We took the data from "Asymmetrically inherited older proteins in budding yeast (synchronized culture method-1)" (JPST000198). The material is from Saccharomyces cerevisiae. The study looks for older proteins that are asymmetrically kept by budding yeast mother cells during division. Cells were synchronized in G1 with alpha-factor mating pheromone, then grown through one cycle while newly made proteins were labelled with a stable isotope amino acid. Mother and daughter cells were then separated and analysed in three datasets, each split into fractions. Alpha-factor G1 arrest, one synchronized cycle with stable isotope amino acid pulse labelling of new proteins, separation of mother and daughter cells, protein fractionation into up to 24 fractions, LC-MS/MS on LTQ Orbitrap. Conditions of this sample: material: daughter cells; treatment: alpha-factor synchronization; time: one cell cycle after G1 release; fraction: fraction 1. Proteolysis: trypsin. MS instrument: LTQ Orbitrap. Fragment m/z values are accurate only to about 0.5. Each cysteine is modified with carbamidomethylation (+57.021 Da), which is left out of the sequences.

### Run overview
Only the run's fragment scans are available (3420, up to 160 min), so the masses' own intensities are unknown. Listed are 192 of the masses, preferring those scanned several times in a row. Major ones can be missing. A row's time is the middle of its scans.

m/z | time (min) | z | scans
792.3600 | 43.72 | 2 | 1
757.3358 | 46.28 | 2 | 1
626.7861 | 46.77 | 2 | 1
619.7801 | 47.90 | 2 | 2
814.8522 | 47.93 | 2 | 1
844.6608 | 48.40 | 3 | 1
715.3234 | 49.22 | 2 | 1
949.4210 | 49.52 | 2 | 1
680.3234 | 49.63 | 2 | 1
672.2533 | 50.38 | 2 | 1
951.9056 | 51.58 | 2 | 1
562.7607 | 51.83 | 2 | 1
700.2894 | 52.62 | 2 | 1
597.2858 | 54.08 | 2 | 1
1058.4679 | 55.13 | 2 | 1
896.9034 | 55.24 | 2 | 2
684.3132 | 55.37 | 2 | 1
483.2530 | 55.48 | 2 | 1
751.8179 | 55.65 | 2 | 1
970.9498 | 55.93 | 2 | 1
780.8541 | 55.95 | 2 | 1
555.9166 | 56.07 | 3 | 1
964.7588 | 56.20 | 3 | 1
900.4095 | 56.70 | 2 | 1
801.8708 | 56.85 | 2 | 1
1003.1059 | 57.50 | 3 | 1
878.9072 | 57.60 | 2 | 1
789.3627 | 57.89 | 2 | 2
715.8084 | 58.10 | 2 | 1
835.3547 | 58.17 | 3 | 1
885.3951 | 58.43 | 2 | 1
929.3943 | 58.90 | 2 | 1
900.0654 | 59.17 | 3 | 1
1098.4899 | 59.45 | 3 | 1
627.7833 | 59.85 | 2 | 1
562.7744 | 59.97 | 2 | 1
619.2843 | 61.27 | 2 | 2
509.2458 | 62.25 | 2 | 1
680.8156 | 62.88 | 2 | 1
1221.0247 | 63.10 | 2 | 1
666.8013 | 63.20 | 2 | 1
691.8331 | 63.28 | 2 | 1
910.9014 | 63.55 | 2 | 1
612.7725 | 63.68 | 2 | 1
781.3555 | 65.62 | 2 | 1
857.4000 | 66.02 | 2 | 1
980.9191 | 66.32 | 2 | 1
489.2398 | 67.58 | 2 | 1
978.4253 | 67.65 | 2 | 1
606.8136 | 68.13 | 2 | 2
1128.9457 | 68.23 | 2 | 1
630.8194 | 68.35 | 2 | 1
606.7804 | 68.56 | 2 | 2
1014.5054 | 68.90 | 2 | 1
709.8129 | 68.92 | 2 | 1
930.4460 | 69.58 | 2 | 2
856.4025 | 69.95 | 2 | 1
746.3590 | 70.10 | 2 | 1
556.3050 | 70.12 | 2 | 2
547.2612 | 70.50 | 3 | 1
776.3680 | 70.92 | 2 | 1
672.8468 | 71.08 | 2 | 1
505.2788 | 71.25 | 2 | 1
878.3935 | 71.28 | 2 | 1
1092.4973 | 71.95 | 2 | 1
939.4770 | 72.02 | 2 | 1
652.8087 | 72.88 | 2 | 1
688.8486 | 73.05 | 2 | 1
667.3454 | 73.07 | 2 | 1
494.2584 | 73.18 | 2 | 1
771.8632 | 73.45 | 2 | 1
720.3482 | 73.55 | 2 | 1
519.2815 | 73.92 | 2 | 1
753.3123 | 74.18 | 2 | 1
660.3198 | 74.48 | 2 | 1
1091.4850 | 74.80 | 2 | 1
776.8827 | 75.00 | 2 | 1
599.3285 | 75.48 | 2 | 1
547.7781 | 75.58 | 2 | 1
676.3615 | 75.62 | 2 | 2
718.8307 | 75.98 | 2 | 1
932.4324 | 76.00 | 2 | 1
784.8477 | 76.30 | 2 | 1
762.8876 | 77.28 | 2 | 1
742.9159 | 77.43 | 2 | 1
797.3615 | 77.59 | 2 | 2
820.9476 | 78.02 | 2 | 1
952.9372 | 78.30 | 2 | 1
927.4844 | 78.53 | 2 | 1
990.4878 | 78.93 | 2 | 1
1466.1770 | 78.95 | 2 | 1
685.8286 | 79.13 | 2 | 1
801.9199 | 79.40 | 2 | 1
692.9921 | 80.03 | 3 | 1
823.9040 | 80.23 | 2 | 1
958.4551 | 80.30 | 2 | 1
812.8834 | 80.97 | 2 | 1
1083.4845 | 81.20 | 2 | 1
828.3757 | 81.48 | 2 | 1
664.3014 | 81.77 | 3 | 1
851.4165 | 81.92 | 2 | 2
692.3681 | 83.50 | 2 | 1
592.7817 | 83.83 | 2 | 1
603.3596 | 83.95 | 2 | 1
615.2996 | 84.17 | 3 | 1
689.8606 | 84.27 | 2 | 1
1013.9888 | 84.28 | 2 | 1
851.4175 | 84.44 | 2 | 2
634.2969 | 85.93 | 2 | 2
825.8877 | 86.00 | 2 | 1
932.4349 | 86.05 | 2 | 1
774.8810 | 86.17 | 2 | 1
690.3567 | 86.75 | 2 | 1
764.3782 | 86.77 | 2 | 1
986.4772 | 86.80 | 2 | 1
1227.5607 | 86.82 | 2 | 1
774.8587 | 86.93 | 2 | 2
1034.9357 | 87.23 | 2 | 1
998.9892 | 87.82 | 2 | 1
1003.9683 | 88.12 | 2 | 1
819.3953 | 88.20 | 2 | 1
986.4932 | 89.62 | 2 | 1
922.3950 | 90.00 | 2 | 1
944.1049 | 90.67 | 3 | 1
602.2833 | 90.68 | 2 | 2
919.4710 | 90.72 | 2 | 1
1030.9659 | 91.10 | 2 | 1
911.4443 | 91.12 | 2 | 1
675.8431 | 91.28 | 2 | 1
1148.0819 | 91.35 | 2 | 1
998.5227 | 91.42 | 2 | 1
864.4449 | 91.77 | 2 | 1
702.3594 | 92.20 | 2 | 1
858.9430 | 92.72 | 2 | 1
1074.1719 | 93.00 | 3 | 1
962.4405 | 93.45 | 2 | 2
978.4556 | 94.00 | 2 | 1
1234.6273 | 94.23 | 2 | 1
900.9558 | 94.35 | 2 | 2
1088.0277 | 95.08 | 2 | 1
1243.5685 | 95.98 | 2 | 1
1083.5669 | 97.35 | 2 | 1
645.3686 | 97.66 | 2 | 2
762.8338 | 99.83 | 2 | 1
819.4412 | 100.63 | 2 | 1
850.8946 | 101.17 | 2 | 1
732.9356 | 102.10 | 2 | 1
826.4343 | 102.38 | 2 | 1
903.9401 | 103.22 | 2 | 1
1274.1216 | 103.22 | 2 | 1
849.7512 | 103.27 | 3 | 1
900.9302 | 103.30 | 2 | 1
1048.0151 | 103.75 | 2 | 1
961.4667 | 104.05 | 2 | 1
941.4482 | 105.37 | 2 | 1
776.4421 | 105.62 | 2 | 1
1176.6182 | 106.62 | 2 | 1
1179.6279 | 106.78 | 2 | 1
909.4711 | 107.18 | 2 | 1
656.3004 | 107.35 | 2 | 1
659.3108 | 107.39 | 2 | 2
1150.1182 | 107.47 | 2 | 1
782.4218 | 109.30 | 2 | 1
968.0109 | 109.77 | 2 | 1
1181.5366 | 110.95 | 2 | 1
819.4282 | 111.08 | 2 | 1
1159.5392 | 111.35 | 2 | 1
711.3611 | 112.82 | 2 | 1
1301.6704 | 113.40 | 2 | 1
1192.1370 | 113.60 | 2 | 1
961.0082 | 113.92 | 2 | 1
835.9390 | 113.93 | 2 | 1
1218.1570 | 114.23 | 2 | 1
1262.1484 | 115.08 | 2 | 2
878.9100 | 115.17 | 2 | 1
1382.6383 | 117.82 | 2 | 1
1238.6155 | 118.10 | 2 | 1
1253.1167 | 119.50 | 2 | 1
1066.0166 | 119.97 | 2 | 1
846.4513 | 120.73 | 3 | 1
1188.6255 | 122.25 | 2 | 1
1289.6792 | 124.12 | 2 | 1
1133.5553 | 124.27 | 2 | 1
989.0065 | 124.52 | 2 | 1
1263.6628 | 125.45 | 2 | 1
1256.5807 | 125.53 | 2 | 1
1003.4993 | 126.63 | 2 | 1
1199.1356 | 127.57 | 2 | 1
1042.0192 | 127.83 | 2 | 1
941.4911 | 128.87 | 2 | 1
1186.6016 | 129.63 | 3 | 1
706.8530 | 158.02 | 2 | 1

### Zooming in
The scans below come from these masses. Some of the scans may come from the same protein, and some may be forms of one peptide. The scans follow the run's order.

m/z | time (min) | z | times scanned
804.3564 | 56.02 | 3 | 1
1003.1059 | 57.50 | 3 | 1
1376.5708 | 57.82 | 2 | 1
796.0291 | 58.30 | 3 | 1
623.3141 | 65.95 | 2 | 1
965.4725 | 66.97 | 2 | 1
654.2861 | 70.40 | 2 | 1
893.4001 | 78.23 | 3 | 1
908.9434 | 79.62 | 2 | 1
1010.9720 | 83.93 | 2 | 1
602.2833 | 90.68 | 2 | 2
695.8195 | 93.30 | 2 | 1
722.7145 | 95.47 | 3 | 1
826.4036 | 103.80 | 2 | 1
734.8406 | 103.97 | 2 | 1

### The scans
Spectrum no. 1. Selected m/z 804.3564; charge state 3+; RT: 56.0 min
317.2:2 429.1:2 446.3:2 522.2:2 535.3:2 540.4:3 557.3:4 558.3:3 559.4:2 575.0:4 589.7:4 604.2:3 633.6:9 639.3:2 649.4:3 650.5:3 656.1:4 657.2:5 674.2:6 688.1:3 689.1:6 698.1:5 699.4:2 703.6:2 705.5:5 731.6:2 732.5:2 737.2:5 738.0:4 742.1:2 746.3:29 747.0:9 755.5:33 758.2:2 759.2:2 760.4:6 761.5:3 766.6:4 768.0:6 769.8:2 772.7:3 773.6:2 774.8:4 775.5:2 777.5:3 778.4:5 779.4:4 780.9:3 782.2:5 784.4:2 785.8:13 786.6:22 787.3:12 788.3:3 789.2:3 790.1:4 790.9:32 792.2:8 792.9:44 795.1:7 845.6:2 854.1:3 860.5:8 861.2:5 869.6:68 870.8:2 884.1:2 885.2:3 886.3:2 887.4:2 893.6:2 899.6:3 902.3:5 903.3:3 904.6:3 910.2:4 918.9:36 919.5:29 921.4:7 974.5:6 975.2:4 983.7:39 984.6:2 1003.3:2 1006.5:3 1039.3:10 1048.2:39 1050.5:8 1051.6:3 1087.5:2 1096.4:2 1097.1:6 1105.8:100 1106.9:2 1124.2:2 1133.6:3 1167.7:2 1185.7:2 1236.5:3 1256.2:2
Annotation: 921.4 y8; 1050.5 y9 +E; 589.7 y10++ +K; 633.6 y11++ +S; 755.5 y13++ +DE; 869.6 y15++ +EV; 918.9 y16++ +V; 983.7 y17++ +E; 1048.2 y18++ +E; 1105.8 y19++ +D; 575.0 b5; 674.2 b6 +V; 902.3 b8 +EV; 747.0 y13-NH3++; 429.1 b4-NH3; 657.2 b6-NH3; 746.3 b13++ or y13-H2O++; 1039.3 y18-H2O++ or y18-NH3++; 903.3 b8 iso1; 1051.6 y9 iso1
Assignment: SNDEEVEVDESKEESTNTIEK
Confidence: high
Source protein: Probable DNA-binding protein SNT1 (SNT1, P25357)

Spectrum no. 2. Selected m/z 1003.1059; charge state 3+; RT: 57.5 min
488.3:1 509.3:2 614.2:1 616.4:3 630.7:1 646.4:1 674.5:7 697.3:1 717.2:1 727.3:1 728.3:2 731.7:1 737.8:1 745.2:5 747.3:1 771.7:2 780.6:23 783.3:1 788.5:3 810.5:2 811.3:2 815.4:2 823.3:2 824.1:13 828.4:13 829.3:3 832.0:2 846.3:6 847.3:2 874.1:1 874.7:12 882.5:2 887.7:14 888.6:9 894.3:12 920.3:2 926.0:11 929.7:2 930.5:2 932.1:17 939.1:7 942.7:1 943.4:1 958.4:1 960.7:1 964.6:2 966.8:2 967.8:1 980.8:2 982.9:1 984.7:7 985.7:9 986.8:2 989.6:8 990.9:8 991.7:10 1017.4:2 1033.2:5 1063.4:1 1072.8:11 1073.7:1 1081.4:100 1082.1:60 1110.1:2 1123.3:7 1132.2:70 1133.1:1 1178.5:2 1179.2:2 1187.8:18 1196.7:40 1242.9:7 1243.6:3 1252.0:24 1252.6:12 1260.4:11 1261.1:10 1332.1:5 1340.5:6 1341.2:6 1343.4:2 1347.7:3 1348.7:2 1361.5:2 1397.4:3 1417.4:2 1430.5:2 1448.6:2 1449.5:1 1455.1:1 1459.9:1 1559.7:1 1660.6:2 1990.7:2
Annotation: 788.5 y6; 509.3 y9++ +GGD; 1347.7 y12 +SNE; 674.5 y12++; 780.6 y14++ +PD; 824.1 y15++ +S; 939.1 y17++ +ET; 989.6 y18++ +T; 1033.2 y19++ +S; 1081.4 y20++ +P; 1132.2 y21++ +T; 1196.7 y22++ +E; 1340.5 y24++ +CQ; 894.3 y24+++; 1397.4 y25++ +L; 616.4 b5; 745.2 b6 +E; 846.3 b7 +T; 1361.5 b12; 1448.6 b13 +S; 1660.6 b15 +PD; 1417.4 b26++; 828.4 b7-H2O; 874.7 y16++ or b16++; 1072.8 y20-H2O++ or y20-NH3++; 1187.8 y22-H2O++ or y22-NH3++; 1252.0 y23-NH3++ or y23-H2O++; 1260.4 y11 or b11; 847.3 b7 iso1; 1348.7 y12 iso1; 1449.5 b13 iso1
Assignment: VDLCQETPSTETSPDSNEGGDEEQKVR
Confidence: high
Source protein: GTP-binding protein YPT52 (YPT52, P36018)

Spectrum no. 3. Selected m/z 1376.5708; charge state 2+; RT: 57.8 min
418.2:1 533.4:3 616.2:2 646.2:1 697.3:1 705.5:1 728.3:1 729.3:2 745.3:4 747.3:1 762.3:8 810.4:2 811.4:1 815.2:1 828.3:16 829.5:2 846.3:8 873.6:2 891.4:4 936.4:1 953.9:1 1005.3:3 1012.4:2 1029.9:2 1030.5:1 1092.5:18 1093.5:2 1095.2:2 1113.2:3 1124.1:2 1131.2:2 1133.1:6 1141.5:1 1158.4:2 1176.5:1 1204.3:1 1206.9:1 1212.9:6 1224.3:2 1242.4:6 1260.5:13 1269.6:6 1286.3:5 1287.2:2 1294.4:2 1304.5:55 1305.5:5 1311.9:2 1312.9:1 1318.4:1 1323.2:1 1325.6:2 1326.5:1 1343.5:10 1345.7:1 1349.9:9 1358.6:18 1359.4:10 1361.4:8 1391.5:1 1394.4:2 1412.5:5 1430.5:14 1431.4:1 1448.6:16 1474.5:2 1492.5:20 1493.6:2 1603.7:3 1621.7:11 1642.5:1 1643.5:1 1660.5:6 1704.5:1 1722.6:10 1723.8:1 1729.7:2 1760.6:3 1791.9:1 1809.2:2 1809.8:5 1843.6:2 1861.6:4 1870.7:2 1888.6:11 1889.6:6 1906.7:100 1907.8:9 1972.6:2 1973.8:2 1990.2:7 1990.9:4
Compared with scan 2, this peptide measures about 255.17 Da lighter. Recurring here: scan 2's b7, b12 and b13. Shifted by that mass, divided by the ion's charge: that scan's y6 to 533.4 (y4 here), y12 to 1092.5 (y10 here), y24++ to 1212.9 (y22++ here), y25++ to 1269.6 (y23++ here).
Annotation: 533.4 y4; 762.3 y7 +GGD; 891.4 y8 +E; 1005.3 y9 +N; 1092.5 y10 +S; 1304.5 y12 +PD; 1492.5 y14 +TS; 1621.7 y15 +E; 1722.6 y16 +T; 1809.8 y17 +S; 1906.7 y18 +P; 1133.1 y21++ +QET; 1212.9 y22++ +C; 1269.6 y23++ +L; 846.3 b7; 1260.5 b11; 1361.4 b12 +T; 1448.6 b13 +S; 1861.6 b17; 1603.7 y15-H2O; 1124.1 y21-H2O++; 828.3 b7-H2O; 1242.4 b11-H2O; 1343.5 b12-H2O; 1430.5 b13-H2O; 1972.6 b18-H2O; 1093.5 y10 iso1; 1305.5 y12 iso1; 1431.4 b13-H2O iso1; 1493.6 y14 iso1; 1723.8 y16 iso1; 1907.8 y18 iso1
Assignment: VDLCQETPSTETSPDSNEGGDEEQK
Confidence: high
Source protein: GTP-binding protein YPT52 (YPT52, P36018)

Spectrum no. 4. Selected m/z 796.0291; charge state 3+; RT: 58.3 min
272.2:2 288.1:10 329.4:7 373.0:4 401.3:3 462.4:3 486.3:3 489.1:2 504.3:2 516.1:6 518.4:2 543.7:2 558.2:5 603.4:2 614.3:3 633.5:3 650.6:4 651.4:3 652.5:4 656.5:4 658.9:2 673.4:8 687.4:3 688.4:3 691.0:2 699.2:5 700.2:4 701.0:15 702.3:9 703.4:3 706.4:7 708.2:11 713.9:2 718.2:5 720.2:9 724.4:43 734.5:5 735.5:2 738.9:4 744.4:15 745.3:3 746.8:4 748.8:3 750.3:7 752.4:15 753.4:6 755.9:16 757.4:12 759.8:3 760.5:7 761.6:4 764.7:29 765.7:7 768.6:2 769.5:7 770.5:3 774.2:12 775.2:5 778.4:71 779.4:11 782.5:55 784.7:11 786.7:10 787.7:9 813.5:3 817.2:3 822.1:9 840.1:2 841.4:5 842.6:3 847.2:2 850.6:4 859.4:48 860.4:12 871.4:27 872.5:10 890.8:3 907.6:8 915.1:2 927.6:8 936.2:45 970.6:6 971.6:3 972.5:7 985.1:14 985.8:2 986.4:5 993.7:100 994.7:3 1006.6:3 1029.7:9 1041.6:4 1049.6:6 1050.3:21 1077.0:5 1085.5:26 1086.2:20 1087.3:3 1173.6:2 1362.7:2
Annotation: 272.2 y2 +PR; 673.4 y6; 859.4 y8 +DA; 972.5 y9 +I; 701.0 y13++; 757.4 y14++ +I; 850.6 y16++ +GE; 907.6 y17++ +N; 936.2 y18++ +G; 993.7 y19++ +D; 1050.3 y20++ +I; 1085.5 y21++ +A; 724.4 y21+++; 288.1 b3 +SEA; 401.3 b4 +I; 687.4 b7 +DGN; 986.4 b10 +GEI; 708.2 b14++; 764.7 b15++ +I; 915.1 b18++ +DAD; 1029.7 b20++ +ND; 744.4 y7 or b8; 822.1 y15++ or b16++; 860.4 y8 iso1
Assignment: SEAIDGNGEIKGENIDADNDGPR
Confidence: high
Source protein: Transcription regulatory protein SNF2 (SNF2, P22082)

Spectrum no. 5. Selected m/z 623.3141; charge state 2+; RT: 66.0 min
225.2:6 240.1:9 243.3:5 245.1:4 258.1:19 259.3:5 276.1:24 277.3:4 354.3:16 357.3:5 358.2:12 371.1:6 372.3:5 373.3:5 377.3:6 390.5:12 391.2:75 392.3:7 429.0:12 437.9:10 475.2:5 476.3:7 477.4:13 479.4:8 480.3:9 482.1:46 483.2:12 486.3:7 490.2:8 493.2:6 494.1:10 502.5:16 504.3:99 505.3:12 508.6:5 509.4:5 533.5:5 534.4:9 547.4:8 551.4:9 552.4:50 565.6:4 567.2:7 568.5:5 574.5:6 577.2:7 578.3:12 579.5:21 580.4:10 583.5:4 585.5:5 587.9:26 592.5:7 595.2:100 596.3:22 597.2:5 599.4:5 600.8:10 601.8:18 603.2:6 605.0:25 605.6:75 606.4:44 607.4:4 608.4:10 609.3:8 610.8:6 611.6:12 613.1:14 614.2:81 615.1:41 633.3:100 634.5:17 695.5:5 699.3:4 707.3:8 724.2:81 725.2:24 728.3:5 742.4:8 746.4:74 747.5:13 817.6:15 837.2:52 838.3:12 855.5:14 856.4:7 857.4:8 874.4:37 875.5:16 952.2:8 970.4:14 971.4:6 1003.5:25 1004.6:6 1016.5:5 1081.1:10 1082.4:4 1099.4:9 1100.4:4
Annotation: 276.1 y2 +EK; 391.2 y3 +D; 504.3 y4 +L; 633.3 y5 +E; 746.4 y6 +L; 874.4 y7 +Q; 437.9 y7++; 1003.5 y8 +E; 502.5 y8++; 243.3 b2 +EL; 742.4 b6; 855.5 b7 +L; 970.4 b8 +D; 1099.4 b9 +E; 486.3 y4-H2O; 857.4 y7-NH3; 225.2 b2-H2O; 354.3 b3-H2O; 482.1 b4-H2O; 614.2 parent-H2O++; 392.3 y3 iso1; 505.3 y4 iso1; 747.5 y6 iso1; 875.5 y7 iso1; 971.4 b8 iso1; 1004.6 y8 iso1; 1100.4 b9 iso1
Assignment: ELEQLELDEK
Confidence: high
Source protein: Uncharacterized protein YJL049W (YJL049W, P47048)

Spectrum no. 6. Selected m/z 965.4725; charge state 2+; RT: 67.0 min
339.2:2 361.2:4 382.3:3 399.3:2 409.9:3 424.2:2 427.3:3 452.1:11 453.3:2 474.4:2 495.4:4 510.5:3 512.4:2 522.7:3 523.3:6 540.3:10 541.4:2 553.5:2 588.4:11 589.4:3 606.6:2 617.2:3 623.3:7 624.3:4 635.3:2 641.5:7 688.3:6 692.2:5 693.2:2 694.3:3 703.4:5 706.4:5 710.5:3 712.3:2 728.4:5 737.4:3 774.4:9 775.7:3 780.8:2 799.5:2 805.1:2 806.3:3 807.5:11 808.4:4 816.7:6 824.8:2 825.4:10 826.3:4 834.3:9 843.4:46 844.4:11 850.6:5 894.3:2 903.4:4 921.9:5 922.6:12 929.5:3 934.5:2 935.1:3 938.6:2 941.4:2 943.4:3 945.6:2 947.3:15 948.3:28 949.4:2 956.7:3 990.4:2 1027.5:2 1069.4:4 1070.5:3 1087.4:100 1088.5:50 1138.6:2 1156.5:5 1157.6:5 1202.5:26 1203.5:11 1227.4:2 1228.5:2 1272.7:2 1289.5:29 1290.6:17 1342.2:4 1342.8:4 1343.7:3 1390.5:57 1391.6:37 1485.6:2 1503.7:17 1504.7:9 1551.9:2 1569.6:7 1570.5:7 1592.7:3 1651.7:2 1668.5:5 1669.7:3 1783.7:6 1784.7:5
Annotation: 361.2 y3 +VDK; 588.4 y5 +NI; 703.4 y6 +D; 774.4 y7 +A; 903.4 y8 +E; 990.4 y9 +S; 1087.4 y10 +P; 1202.5 y11 +D; 1289.5 y12 +S; 1390.5 y13 +T; 1503.7 y14 +I; 427.3 b5; 540.3 b6 +I; 728.4 b8 +TS; 843.4 b9 +D; 1027.5 b11 +PS; 1156.5 b12 +E; 1783.7 b18; 1069.4 y10-H2O; 807.5 y15-H2O++; 523.3 b6-NH3; 623.3 b7-H2O; 710.5 b8-H2O; 825.4 b9-H2O; 1138.6 b12-H2O; 1651.7 b17-NH3; 541.4 b6 iso1; 589.4 y5 iso1; 844.4 b9 iso1; 1088.5 y10 iso1; 1203.5 y11 iso1; 1290.6 y12 iso1; 1391.6 y13 iso1; 1504.7 y14 iso1; 1784.7 b18 iso1
Assignment: LGGAQITSDPSEADNIVDK
Confidence: high
Source protein: Pre-mRNA-splicing factor SLT11 (ECM2, P38241)

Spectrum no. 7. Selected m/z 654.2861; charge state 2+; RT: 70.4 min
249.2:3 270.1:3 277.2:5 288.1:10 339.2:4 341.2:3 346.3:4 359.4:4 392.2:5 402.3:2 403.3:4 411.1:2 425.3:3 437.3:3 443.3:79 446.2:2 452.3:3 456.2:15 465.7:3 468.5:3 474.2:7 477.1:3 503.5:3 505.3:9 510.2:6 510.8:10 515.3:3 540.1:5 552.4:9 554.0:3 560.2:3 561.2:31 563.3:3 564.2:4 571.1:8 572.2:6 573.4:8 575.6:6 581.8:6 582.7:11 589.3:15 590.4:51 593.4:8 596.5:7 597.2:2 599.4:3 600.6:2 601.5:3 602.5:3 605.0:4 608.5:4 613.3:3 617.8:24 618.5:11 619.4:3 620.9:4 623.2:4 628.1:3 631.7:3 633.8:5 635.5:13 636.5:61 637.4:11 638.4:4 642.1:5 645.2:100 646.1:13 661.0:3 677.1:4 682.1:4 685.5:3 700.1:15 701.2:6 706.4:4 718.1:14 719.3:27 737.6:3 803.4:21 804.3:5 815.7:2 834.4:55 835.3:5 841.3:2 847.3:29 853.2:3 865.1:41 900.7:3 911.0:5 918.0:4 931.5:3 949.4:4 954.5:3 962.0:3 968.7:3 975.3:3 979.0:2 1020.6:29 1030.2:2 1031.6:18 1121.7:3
Annotation: 346.3 y3 +NGR; 443.3 y4 +P; 590.4 y5 +F; 719.3 y6 +E; 834.4 y7 +D; 1020.6 y8 +W; 510.8 y8++; 1121.7 y9 +T; 561.2 y9++; 288.1 b3 +DAT; 474.2 b4 +W; 589.3 b5 +D; 718.1 b6 +E; 865.1 b7 +F; 573.4 y5-NH3; 552.4 y9-H2O++; 270.1 b3-H2O; 456.2 b4-H2O; 571.1 b5-H2O; 700.1 b6-H2O; 847.3 b7-H2O; 446.2 a4; 645.2 parent-H2O++; 701.2 b6-H2O iso1; 835.3 y7 iso1
Assignment: DATWDEFPNGR
Confidence: high
Source protein: Methylenetetrahydrofolate reductase 1 (MET12, P46151)

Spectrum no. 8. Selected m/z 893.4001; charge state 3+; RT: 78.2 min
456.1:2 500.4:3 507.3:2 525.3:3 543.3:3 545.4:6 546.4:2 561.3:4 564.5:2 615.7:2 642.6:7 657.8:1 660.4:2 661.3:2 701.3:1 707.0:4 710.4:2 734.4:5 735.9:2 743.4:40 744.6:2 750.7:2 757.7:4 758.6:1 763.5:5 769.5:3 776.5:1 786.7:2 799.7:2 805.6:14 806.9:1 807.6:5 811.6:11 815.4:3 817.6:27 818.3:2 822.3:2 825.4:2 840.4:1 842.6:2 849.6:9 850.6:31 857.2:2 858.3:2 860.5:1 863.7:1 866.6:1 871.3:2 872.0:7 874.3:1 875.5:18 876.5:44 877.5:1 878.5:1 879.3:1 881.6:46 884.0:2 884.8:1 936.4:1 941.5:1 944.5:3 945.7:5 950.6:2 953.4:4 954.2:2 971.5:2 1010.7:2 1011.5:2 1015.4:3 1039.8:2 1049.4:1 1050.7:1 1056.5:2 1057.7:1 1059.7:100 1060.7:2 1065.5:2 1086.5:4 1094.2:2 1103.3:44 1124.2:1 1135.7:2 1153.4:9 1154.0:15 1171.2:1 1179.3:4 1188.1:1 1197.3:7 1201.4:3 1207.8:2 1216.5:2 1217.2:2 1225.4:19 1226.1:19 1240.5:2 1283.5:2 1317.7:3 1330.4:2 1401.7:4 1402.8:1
Annotation: 525.3 y9++; 807.6 y14++; 872.0 y15++ +E; 953.4 y16++ +Y; 1059.7 y18++ +PD; 1103.3 y19++ +S; 1153.4 y20++ +T; 1197.3 y21++ +S; 1225.4 y22++ +G; 817.6 y22+++; 561.3 b6; 815.4 b15++; 811.6 y22-H2O+++; 456.1 b5-H2O; 543.3 b6-H2O
Assignment: DIGSTSPDYENSEPHVAEADFLER
Confidence: high
Source protein: Fructose-2,6-bisphosphatase (FBP26, P32604)

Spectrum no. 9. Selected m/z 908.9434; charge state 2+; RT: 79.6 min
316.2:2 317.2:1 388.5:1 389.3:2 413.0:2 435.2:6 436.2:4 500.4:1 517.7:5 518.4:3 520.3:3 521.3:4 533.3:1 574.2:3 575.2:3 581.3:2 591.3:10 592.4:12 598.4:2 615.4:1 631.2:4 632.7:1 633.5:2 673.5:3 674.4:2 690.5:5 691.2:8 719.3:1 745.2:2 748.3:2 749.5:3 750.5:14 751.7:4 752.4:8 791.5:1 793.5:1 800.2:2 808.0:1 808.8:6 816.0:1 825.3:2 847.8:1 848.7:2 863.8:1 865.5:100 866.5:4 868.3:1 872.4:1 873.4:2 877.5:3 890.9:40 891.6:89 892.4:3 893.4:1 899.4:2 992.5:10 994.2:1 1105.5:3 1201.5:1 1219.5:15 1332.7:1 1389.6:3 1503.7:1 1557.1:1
Annotation: 389.3 y3 +EIK; 518.4 y4 +E; 748.3 y6 +DD; 877.5 y7 +E; 992.5 y8 +D; 1105.5 y9 +I; 1219.5 y10 +N; 1389.6 y12 +GI; 752.4 y13++ +N; 808.8 y14++ +I; 865.5 y15++ +I
Assignment: SIINGINIDEDDEEIK
Confidence: high
Source protein: Phosphorelay intermediate protein YPD1 (YPD1, Q07688)

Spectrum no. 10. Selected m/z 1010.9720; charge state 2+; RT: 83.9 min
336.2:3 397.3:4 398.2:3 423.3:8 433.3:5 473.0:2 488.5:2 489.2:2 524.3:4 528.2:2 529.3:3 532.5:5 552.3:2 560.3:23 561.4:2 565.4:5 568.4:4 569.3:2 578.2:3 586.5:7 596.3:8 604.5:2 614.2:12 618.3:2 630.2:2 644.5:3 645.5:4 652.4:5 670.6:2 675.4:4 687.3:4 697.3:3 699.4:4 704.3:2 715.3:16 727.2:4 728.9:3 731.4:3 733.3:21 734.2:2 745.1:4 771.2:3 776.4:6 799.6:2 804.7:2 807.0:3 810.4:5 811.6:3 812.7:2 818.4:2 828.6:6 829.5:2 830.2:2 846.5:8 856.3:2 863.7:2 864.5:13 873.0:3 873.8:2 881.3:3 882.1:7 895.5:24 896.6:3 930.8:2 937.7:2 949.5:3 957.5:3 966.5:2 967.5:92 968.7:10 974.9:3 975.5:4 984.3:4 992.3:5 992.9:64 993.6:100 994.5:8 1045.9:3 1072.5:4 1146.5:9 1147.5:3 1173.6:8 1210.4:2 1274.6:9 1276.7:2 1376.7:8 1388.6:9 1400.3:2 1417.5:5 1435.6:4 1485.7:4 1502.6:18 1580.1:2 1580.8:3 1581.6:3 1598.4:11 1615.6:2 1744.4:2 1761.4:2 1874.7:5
Annotation: 423.3 y3 +YIK; 586.5 y4 +Y; 699.4 y5 +L; 957.5 y7 +EE; 1072.5 y8 +D; 1173.6 y9 +T; 1274.6 y10 +T; 1388.6 y11 +N; 1502.6 y12 +N; 882.1 y14++ +FI; 949.5 b8; 1435.6 b12; 1598.4 b13 +Y; 568.4 y4-H2O; 810.4 y6-H2O; 1485.7 y12-NH3; 1417.5 b12-H2O
Assignment: EEFINNTTDEELYYIK
Confidence: high
Source protein: DNA replication licensing factor MCM4 (MCM4, P30665)

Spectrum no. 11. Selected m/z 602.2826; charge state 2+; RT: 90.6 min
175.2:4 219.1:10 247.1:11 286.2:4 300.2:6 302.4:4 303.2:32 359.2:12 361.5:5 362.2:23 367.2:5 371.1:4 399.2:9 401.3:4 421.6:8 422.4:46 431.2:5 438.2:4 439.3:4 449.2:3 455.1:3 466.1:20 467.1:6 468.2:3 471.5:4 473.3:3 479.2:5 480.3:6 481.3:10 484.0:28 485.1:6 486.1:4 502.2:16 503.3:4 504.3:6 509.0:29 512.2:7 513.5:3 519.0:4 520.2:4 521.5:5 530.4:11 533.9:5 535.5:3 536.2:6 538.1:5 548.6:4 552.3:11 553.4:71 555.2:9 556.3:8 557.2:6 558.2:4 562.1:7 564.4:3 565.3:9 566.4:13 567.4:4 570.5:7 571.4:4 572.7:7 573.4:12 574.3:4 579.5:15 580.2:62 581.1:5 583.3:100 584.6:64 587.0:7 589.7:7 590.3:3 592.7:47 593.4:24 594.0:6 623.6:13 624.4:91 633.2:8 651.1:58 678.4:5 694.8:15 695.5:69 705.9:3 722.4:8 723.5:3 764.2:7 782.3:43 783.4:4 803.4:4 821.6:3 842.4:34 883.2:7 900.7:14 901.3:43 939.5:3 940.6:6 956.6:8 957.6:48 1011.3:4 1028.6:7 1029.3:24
Annotation: 422.4 y3 +LQR[Label:13C(6)]; 553.4 y4 +M; 624.4 y5 +A; 695.5 y6 +A; 842.4 y7 +F; 957.6 y8 +D; 247.1 b2 +DM; 362.2 b3 +D; 509.0 b4 +F; 580.2 b5 +A; 651.1 b6 +A; 782.3 b7 +M; 939.5 y8-H2O; 633.2 b6-H2O; 219.1 a2; 481.3 a4; 552.3 a5; 593.4 parent-H2O++; 581.1 b5 iso1; 783.4 b7 iso1
Assignment: DMDFAAMLQR[Label:13C(6)]
Confidence: high
Source protein: Magnesium transporter ALR1 (ALR1, Q08269) (or a close relative)

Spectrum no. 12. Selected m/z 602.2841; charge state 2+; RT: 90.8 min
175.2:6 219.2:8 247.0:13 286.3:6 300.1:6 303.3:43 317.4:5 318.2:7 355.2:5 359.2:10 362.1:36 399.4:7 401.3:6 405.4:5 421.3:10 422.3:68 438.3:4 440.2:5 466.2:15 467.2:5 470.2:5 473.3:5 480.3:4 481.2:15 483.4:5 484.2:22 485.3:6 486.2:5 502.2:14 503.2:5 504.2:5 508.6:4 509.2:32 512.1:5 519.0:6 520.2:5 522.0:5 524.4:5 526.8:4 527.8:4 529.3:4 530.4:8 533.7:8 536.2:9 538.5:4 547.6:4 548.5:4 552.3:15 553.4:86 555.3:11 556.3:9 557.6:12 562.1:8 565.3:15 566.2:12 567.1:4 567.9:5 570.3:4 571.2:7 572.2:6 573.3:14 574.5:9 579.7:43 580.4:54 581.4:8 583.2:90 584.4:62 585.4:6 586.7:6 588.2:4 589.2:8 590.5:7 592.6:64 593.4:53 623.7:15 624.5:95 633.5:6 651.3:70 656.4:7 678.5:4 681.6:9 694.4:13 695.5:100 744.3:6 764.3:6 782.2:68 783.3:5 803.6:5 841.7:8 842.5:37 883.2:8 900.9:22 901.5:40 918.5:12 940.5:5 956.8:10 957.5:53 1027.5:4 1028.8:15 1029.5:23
Same precursor as scan 11 and at about the same time. The peaks in common include scan 11's b6, b7, y3, y4, y5, y6, y7 and y8.
Annotation: 422.3 y3 +LQR[Label:13C(6)]; 553.4 y4 +M; 624.5 y5 +A; 695.5 y6 +A; 842.5 y7 +F; 957.5 y8 +D; 362.1 b3 +DMD; 509.2 b4 +F; 580.4 b5 +A; 651.3 b6 +A; 782.2 b7 +M; 405.4 y3-NH3; 678.5 y6-NH3; 940.5 y8-NH3; 764.3 b7-H2O; 219.2 a2; 481.2 a4; 552.3 a5; 581.4 b5 iso1; 783.3 b7 iso1
Assignment: DMDFAAMLQR[Label:13C(6)]
Confidence: high
Source protein: Magnesium transporter ALR1 (ALR1, Q08269) (or a close relative)

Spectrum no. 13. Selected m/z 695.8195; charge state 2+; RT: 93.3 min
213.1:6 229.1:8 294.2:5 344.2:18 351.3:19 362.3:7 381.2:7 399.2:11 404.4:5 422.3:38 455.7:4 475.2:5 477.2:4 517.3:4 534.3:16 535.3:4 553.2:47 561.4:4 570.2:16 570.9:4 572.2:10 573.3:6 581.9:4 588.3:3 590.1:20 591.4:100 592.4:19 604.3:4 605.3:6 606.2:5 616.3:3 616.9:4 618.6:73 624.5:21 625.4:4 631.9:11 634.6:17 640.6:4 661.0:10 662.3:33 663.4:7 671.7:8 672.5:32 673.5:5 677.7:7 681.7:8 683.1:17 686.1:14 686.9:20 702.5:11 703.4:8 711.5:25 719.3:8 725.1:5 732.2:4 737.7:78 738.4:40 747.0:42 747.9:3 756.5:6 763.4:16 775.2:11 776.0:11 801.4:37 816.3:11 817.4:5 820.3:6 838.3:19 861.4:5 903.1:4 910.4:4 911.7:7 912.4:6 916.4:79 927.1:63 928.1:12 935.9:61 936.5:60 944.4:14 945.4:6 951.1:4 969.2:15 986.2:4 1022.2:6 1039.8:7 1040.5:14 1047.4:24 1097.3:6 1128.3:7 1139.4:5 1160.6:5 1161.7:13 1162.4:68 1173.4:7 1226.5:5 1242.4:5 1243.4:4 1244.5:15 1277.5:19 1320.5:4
Annotation: 672.5 y6; 801.4 y7 +E; 916.4 y8 +D; 1047.4 y9 +M; 1162.4 y10 +D; 581.9 y10++; 1277.5 y11 +D; 229.1 b2 +ID; 344.2 b3 +D; 475.2 b4 +M; 590.1 b5 +D; 719.3 b6 +E; 572.2 b5-H2O; 686.9 parent-H2O++; 673.5 y6 iso1
Assignment: IDDMDELMAGFK[Label:13C(6)]
Confidence: high
Source protein: Asparagine--tRNA ligase, cytoplasmic (DED81, P38707)

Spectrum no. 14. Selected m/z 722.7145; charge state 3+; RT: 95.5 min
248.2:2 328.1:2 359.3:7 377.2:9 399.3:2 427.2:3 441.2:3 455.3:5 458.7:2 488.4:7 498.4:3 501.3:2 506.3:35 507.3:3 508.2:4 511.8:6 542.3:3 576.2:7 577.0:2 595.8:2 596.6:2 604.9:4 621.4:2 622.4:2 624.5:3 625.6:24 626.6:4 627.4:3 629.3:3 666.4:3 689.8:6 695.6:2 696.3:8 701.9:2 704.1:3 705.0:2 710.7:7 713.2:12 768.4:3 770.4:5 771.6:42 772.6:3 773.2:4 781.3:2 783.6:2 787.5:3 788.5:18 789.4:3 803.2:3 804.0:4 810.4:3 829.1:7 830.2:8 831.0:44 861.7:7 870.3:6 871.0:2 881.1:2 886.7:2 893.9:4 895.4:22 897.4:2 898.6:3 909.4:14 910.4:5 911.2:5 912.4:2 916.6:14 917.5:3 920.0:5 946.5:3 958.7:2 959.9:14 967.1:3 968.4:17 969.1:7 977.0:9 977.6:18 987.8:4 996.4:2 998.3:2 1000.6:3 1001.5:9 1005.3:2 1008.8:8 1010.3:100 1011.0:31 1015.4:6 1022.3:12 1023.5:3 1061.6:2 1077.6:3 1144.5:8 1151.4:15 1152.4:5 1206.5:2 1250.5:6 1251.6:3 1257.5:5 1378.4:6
Annotation: 713.2 b7; 770.4 b8 +G; 696.3 b7-NH3; 810.4 b9-NH3; 1001.5 b19-H2O++; 1010.3 b19++ or y19-H2O++
Assignment: EGNVLISGGADHTVRVWDLK
Confidence: low
Source protein: SAGA complex/transcription factor TFIID complex subunit TAF5 (TAF5, P38129), if the peptide is right

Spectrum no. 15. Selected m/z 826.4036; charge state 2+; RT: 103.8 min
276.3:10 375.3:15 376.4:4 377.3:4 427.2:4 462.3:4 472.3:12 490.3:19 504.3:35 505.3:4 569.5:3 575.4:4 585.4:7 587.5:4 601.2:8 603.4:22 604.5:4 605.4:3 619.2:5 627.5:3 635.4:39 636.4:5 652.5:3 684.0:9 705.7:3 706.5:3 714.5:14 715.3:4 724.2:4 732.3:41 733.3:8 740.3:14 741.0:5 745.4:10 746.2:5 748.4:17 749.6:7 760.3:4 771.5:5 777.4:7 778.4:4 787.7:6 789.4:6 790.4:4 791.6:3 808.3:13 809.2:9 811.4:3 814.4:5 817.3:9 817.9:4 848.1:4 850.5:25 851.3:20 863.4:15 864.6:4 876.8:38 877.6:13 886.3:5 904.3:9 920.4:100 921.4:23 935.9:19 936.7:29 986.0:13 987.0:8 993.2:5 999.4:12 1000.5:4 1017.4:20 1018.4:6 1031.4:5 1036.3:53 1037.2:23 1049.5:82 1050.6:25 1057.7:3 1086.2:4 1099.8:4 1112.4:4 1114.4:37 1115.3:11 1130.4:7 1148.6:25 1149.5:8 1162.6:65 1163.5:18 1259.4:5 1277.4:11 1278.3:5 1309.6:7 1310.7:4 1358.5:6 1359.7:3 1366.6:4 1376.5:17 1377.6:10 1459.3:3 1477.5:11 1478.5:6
Annotation: 276.3 y2 +TR; 375.3 y3 +V; 504.3 y4 +E; 635.4 y5 +M; 748.4 y6 +I; 863.4 y7 +D; 920.4 y8 +G; 1049.5 y9 +E; 1162.6 y10 +L; 1309.6 y11 +F; 1366.6 y12 +G; 684.0 y12++; 740.3 y13++ +L; 490.3 b5; 603.4 b6 +L; 732.3 b7 +E; 789.4 b8 +G; 904.3 b9 +D; 1148.6 b11 +IM; 1031.4 y9-H2O; 472.3 b5-H2O; 585.4 b6-H2O; 714.5 b7-H2O; 886.3 b9-H2O; 462.3 a5; 575.4 a6; 817.3 parent-H2O++; 376.4 y3 iso1; 505.3 y4 iso1; 604.5 b6 iso1; 636.4 y5 iso1; 715.3 b7-H2O iso1; 733.3 b7 iso1; 749.6 y6 iso1; 864.6 y7 iso1; 921.4 y8 iso1; 1050.6 y9 iso1; 1149.5 b11 iso1; 1163.5 y10 iso1; 1310.7 y11 iso1
Assignment: GDLGFLEGDIMEVTR
Confidence: high
Source protein: Cytokinesis protein 3 (CYK3, Q07533)

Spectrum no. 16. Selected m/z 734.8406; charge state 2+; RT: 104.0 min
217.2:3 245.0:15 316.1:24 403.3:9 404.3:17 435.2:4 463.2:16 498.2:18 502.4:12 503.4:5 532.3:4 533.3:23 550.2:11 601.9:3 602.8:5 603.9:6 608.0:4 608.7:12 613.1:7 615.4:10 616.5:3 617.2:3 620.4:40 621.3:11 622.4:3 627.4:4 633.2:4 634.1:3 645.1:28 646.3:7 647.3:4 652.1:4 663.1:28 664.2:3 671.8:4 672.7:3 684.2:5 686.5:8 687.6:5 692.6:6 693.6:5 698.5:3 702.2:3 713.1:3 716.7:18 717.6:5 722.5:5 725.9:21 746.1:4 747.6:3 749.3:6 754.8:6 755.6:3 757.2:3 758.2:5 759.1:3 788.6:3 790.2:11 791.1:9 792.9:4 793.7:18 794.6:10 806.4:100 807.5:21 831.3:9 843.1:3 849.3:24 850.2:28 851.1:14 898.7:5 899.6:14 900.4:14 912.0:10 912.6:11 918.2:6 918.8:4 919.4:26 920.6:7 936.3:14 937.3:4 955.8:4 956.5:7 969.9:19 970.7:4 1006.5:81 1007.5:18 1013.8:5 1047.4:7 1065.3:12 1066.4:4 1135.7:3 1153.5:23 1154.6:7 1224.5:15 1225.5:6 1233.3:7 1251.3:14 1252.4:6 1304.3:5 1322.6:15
Annotation: 404.3 y3 +WAK; 533.3 y4 +E; 620.4 y5 +S; 806.4 y6 +W; 919.4 y7 +I; 1006.5 y8 +S; 1153.5 y9 +F; 1224.5 y10 +A; 245.0 b2 +DE; 316.1 b3 +A; 463.2 b4 +F; 550.2 b5 +S; 663.1 b6 +I; 849.3 b7 +W; 936.3 b8 +S; 1065.3 b9 +E; 1251.3 b10 +W; 1322.6 b11 +A; 645.1 b6-H2O; 831.3 b7-H2O; 1047.4 b9-H2O; 435.2 a4; 725.9 parent-H2O++; 621.3 y5 iso1; 646.3 b6-H2O iso1; 664.2 b6 iso1; 807.5 y6 iso1; 937.3 b8 iso1; 1007.5 y8 iso1; 1066.4 b9 iso1; 1154.6 y9 iso1; 1225.5 y10 iso1; 1252.4 b10 iso1
Assignment: DEAFSIWSEWAK
Confidence: high
Source protein: Methylenetetrahydrofolate reductase 1 (MET12, P46151)

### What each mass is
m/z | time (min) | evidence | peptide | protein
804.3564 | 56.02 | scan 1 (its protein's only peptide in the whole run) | SNDEEVEVDESKEESTNTIEK | SNT1 (rests on one peptide)
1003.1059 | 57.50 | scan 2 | VDLCQETPSTETSPDSNEGGDEEQKVR | YPT52
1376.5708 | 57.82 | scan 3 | VDLCQETPSTETSPDSNEGGDEEQK | YPT52
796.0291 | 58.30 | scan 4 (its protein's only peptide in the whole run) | SEAIDGNGEIKGENIDADNDGPR | SNF2 (rests on one peptide)
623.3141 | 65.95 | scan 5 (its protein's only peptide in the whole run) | ELEQLELDEK | YJL049W (rests on one peptide)
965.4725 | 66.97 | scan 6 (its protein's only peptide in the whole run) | LGGAQITSDPSEADNIVDK | ECM2 (rests on one peptide)
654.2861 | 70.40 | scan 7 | DATWDEFPNGR | MET12
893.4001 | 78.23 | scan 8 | DIGSTSPDYENSEPHVAEADFLER | FBP26
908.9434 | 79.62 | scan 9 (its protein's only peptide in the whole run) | SIINGINIDEDDEEIK | YPD1 (rests on one peptide)
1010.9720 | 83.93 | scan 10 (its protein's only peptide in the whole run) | EEFINNTTDEELYYIK | MCM4 (rests on one peptide)
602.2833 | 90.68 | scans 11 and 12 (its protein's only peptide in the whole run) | DMDFAAMLQR[Label:13C(6)] | ALR1 (or a close relative) (rests on one peptide)
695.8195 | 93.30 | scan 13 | IDDMDELMAGFK[Label:13C(6)] | DED81
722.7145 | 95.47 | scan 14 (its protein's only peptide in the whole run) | EGNVLISGGADHTVRVWDLK (only a guess) | TAF5, if the peptide is right (rests on one peptide)
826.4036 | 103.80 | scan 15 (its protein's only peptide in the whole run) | GDLGFLEGDIMEVTR | CYK3 (rests on one peptide)
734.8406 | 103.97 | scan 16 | DEAFSIWSEWAK | MET12

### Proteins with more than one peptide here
- Scans 2 and 3: 2 peptides of GTP-binding protein YPT52 (YPT52, P36018). These scans cover residues 127-153 of its 234 residues.
- Scans 7 and 16: 2 peptides of Methylenetetrahydrofolate reductase 1 (MET12, P46151). These scans cover residues 405-415 and 603-614 of its 657 residues.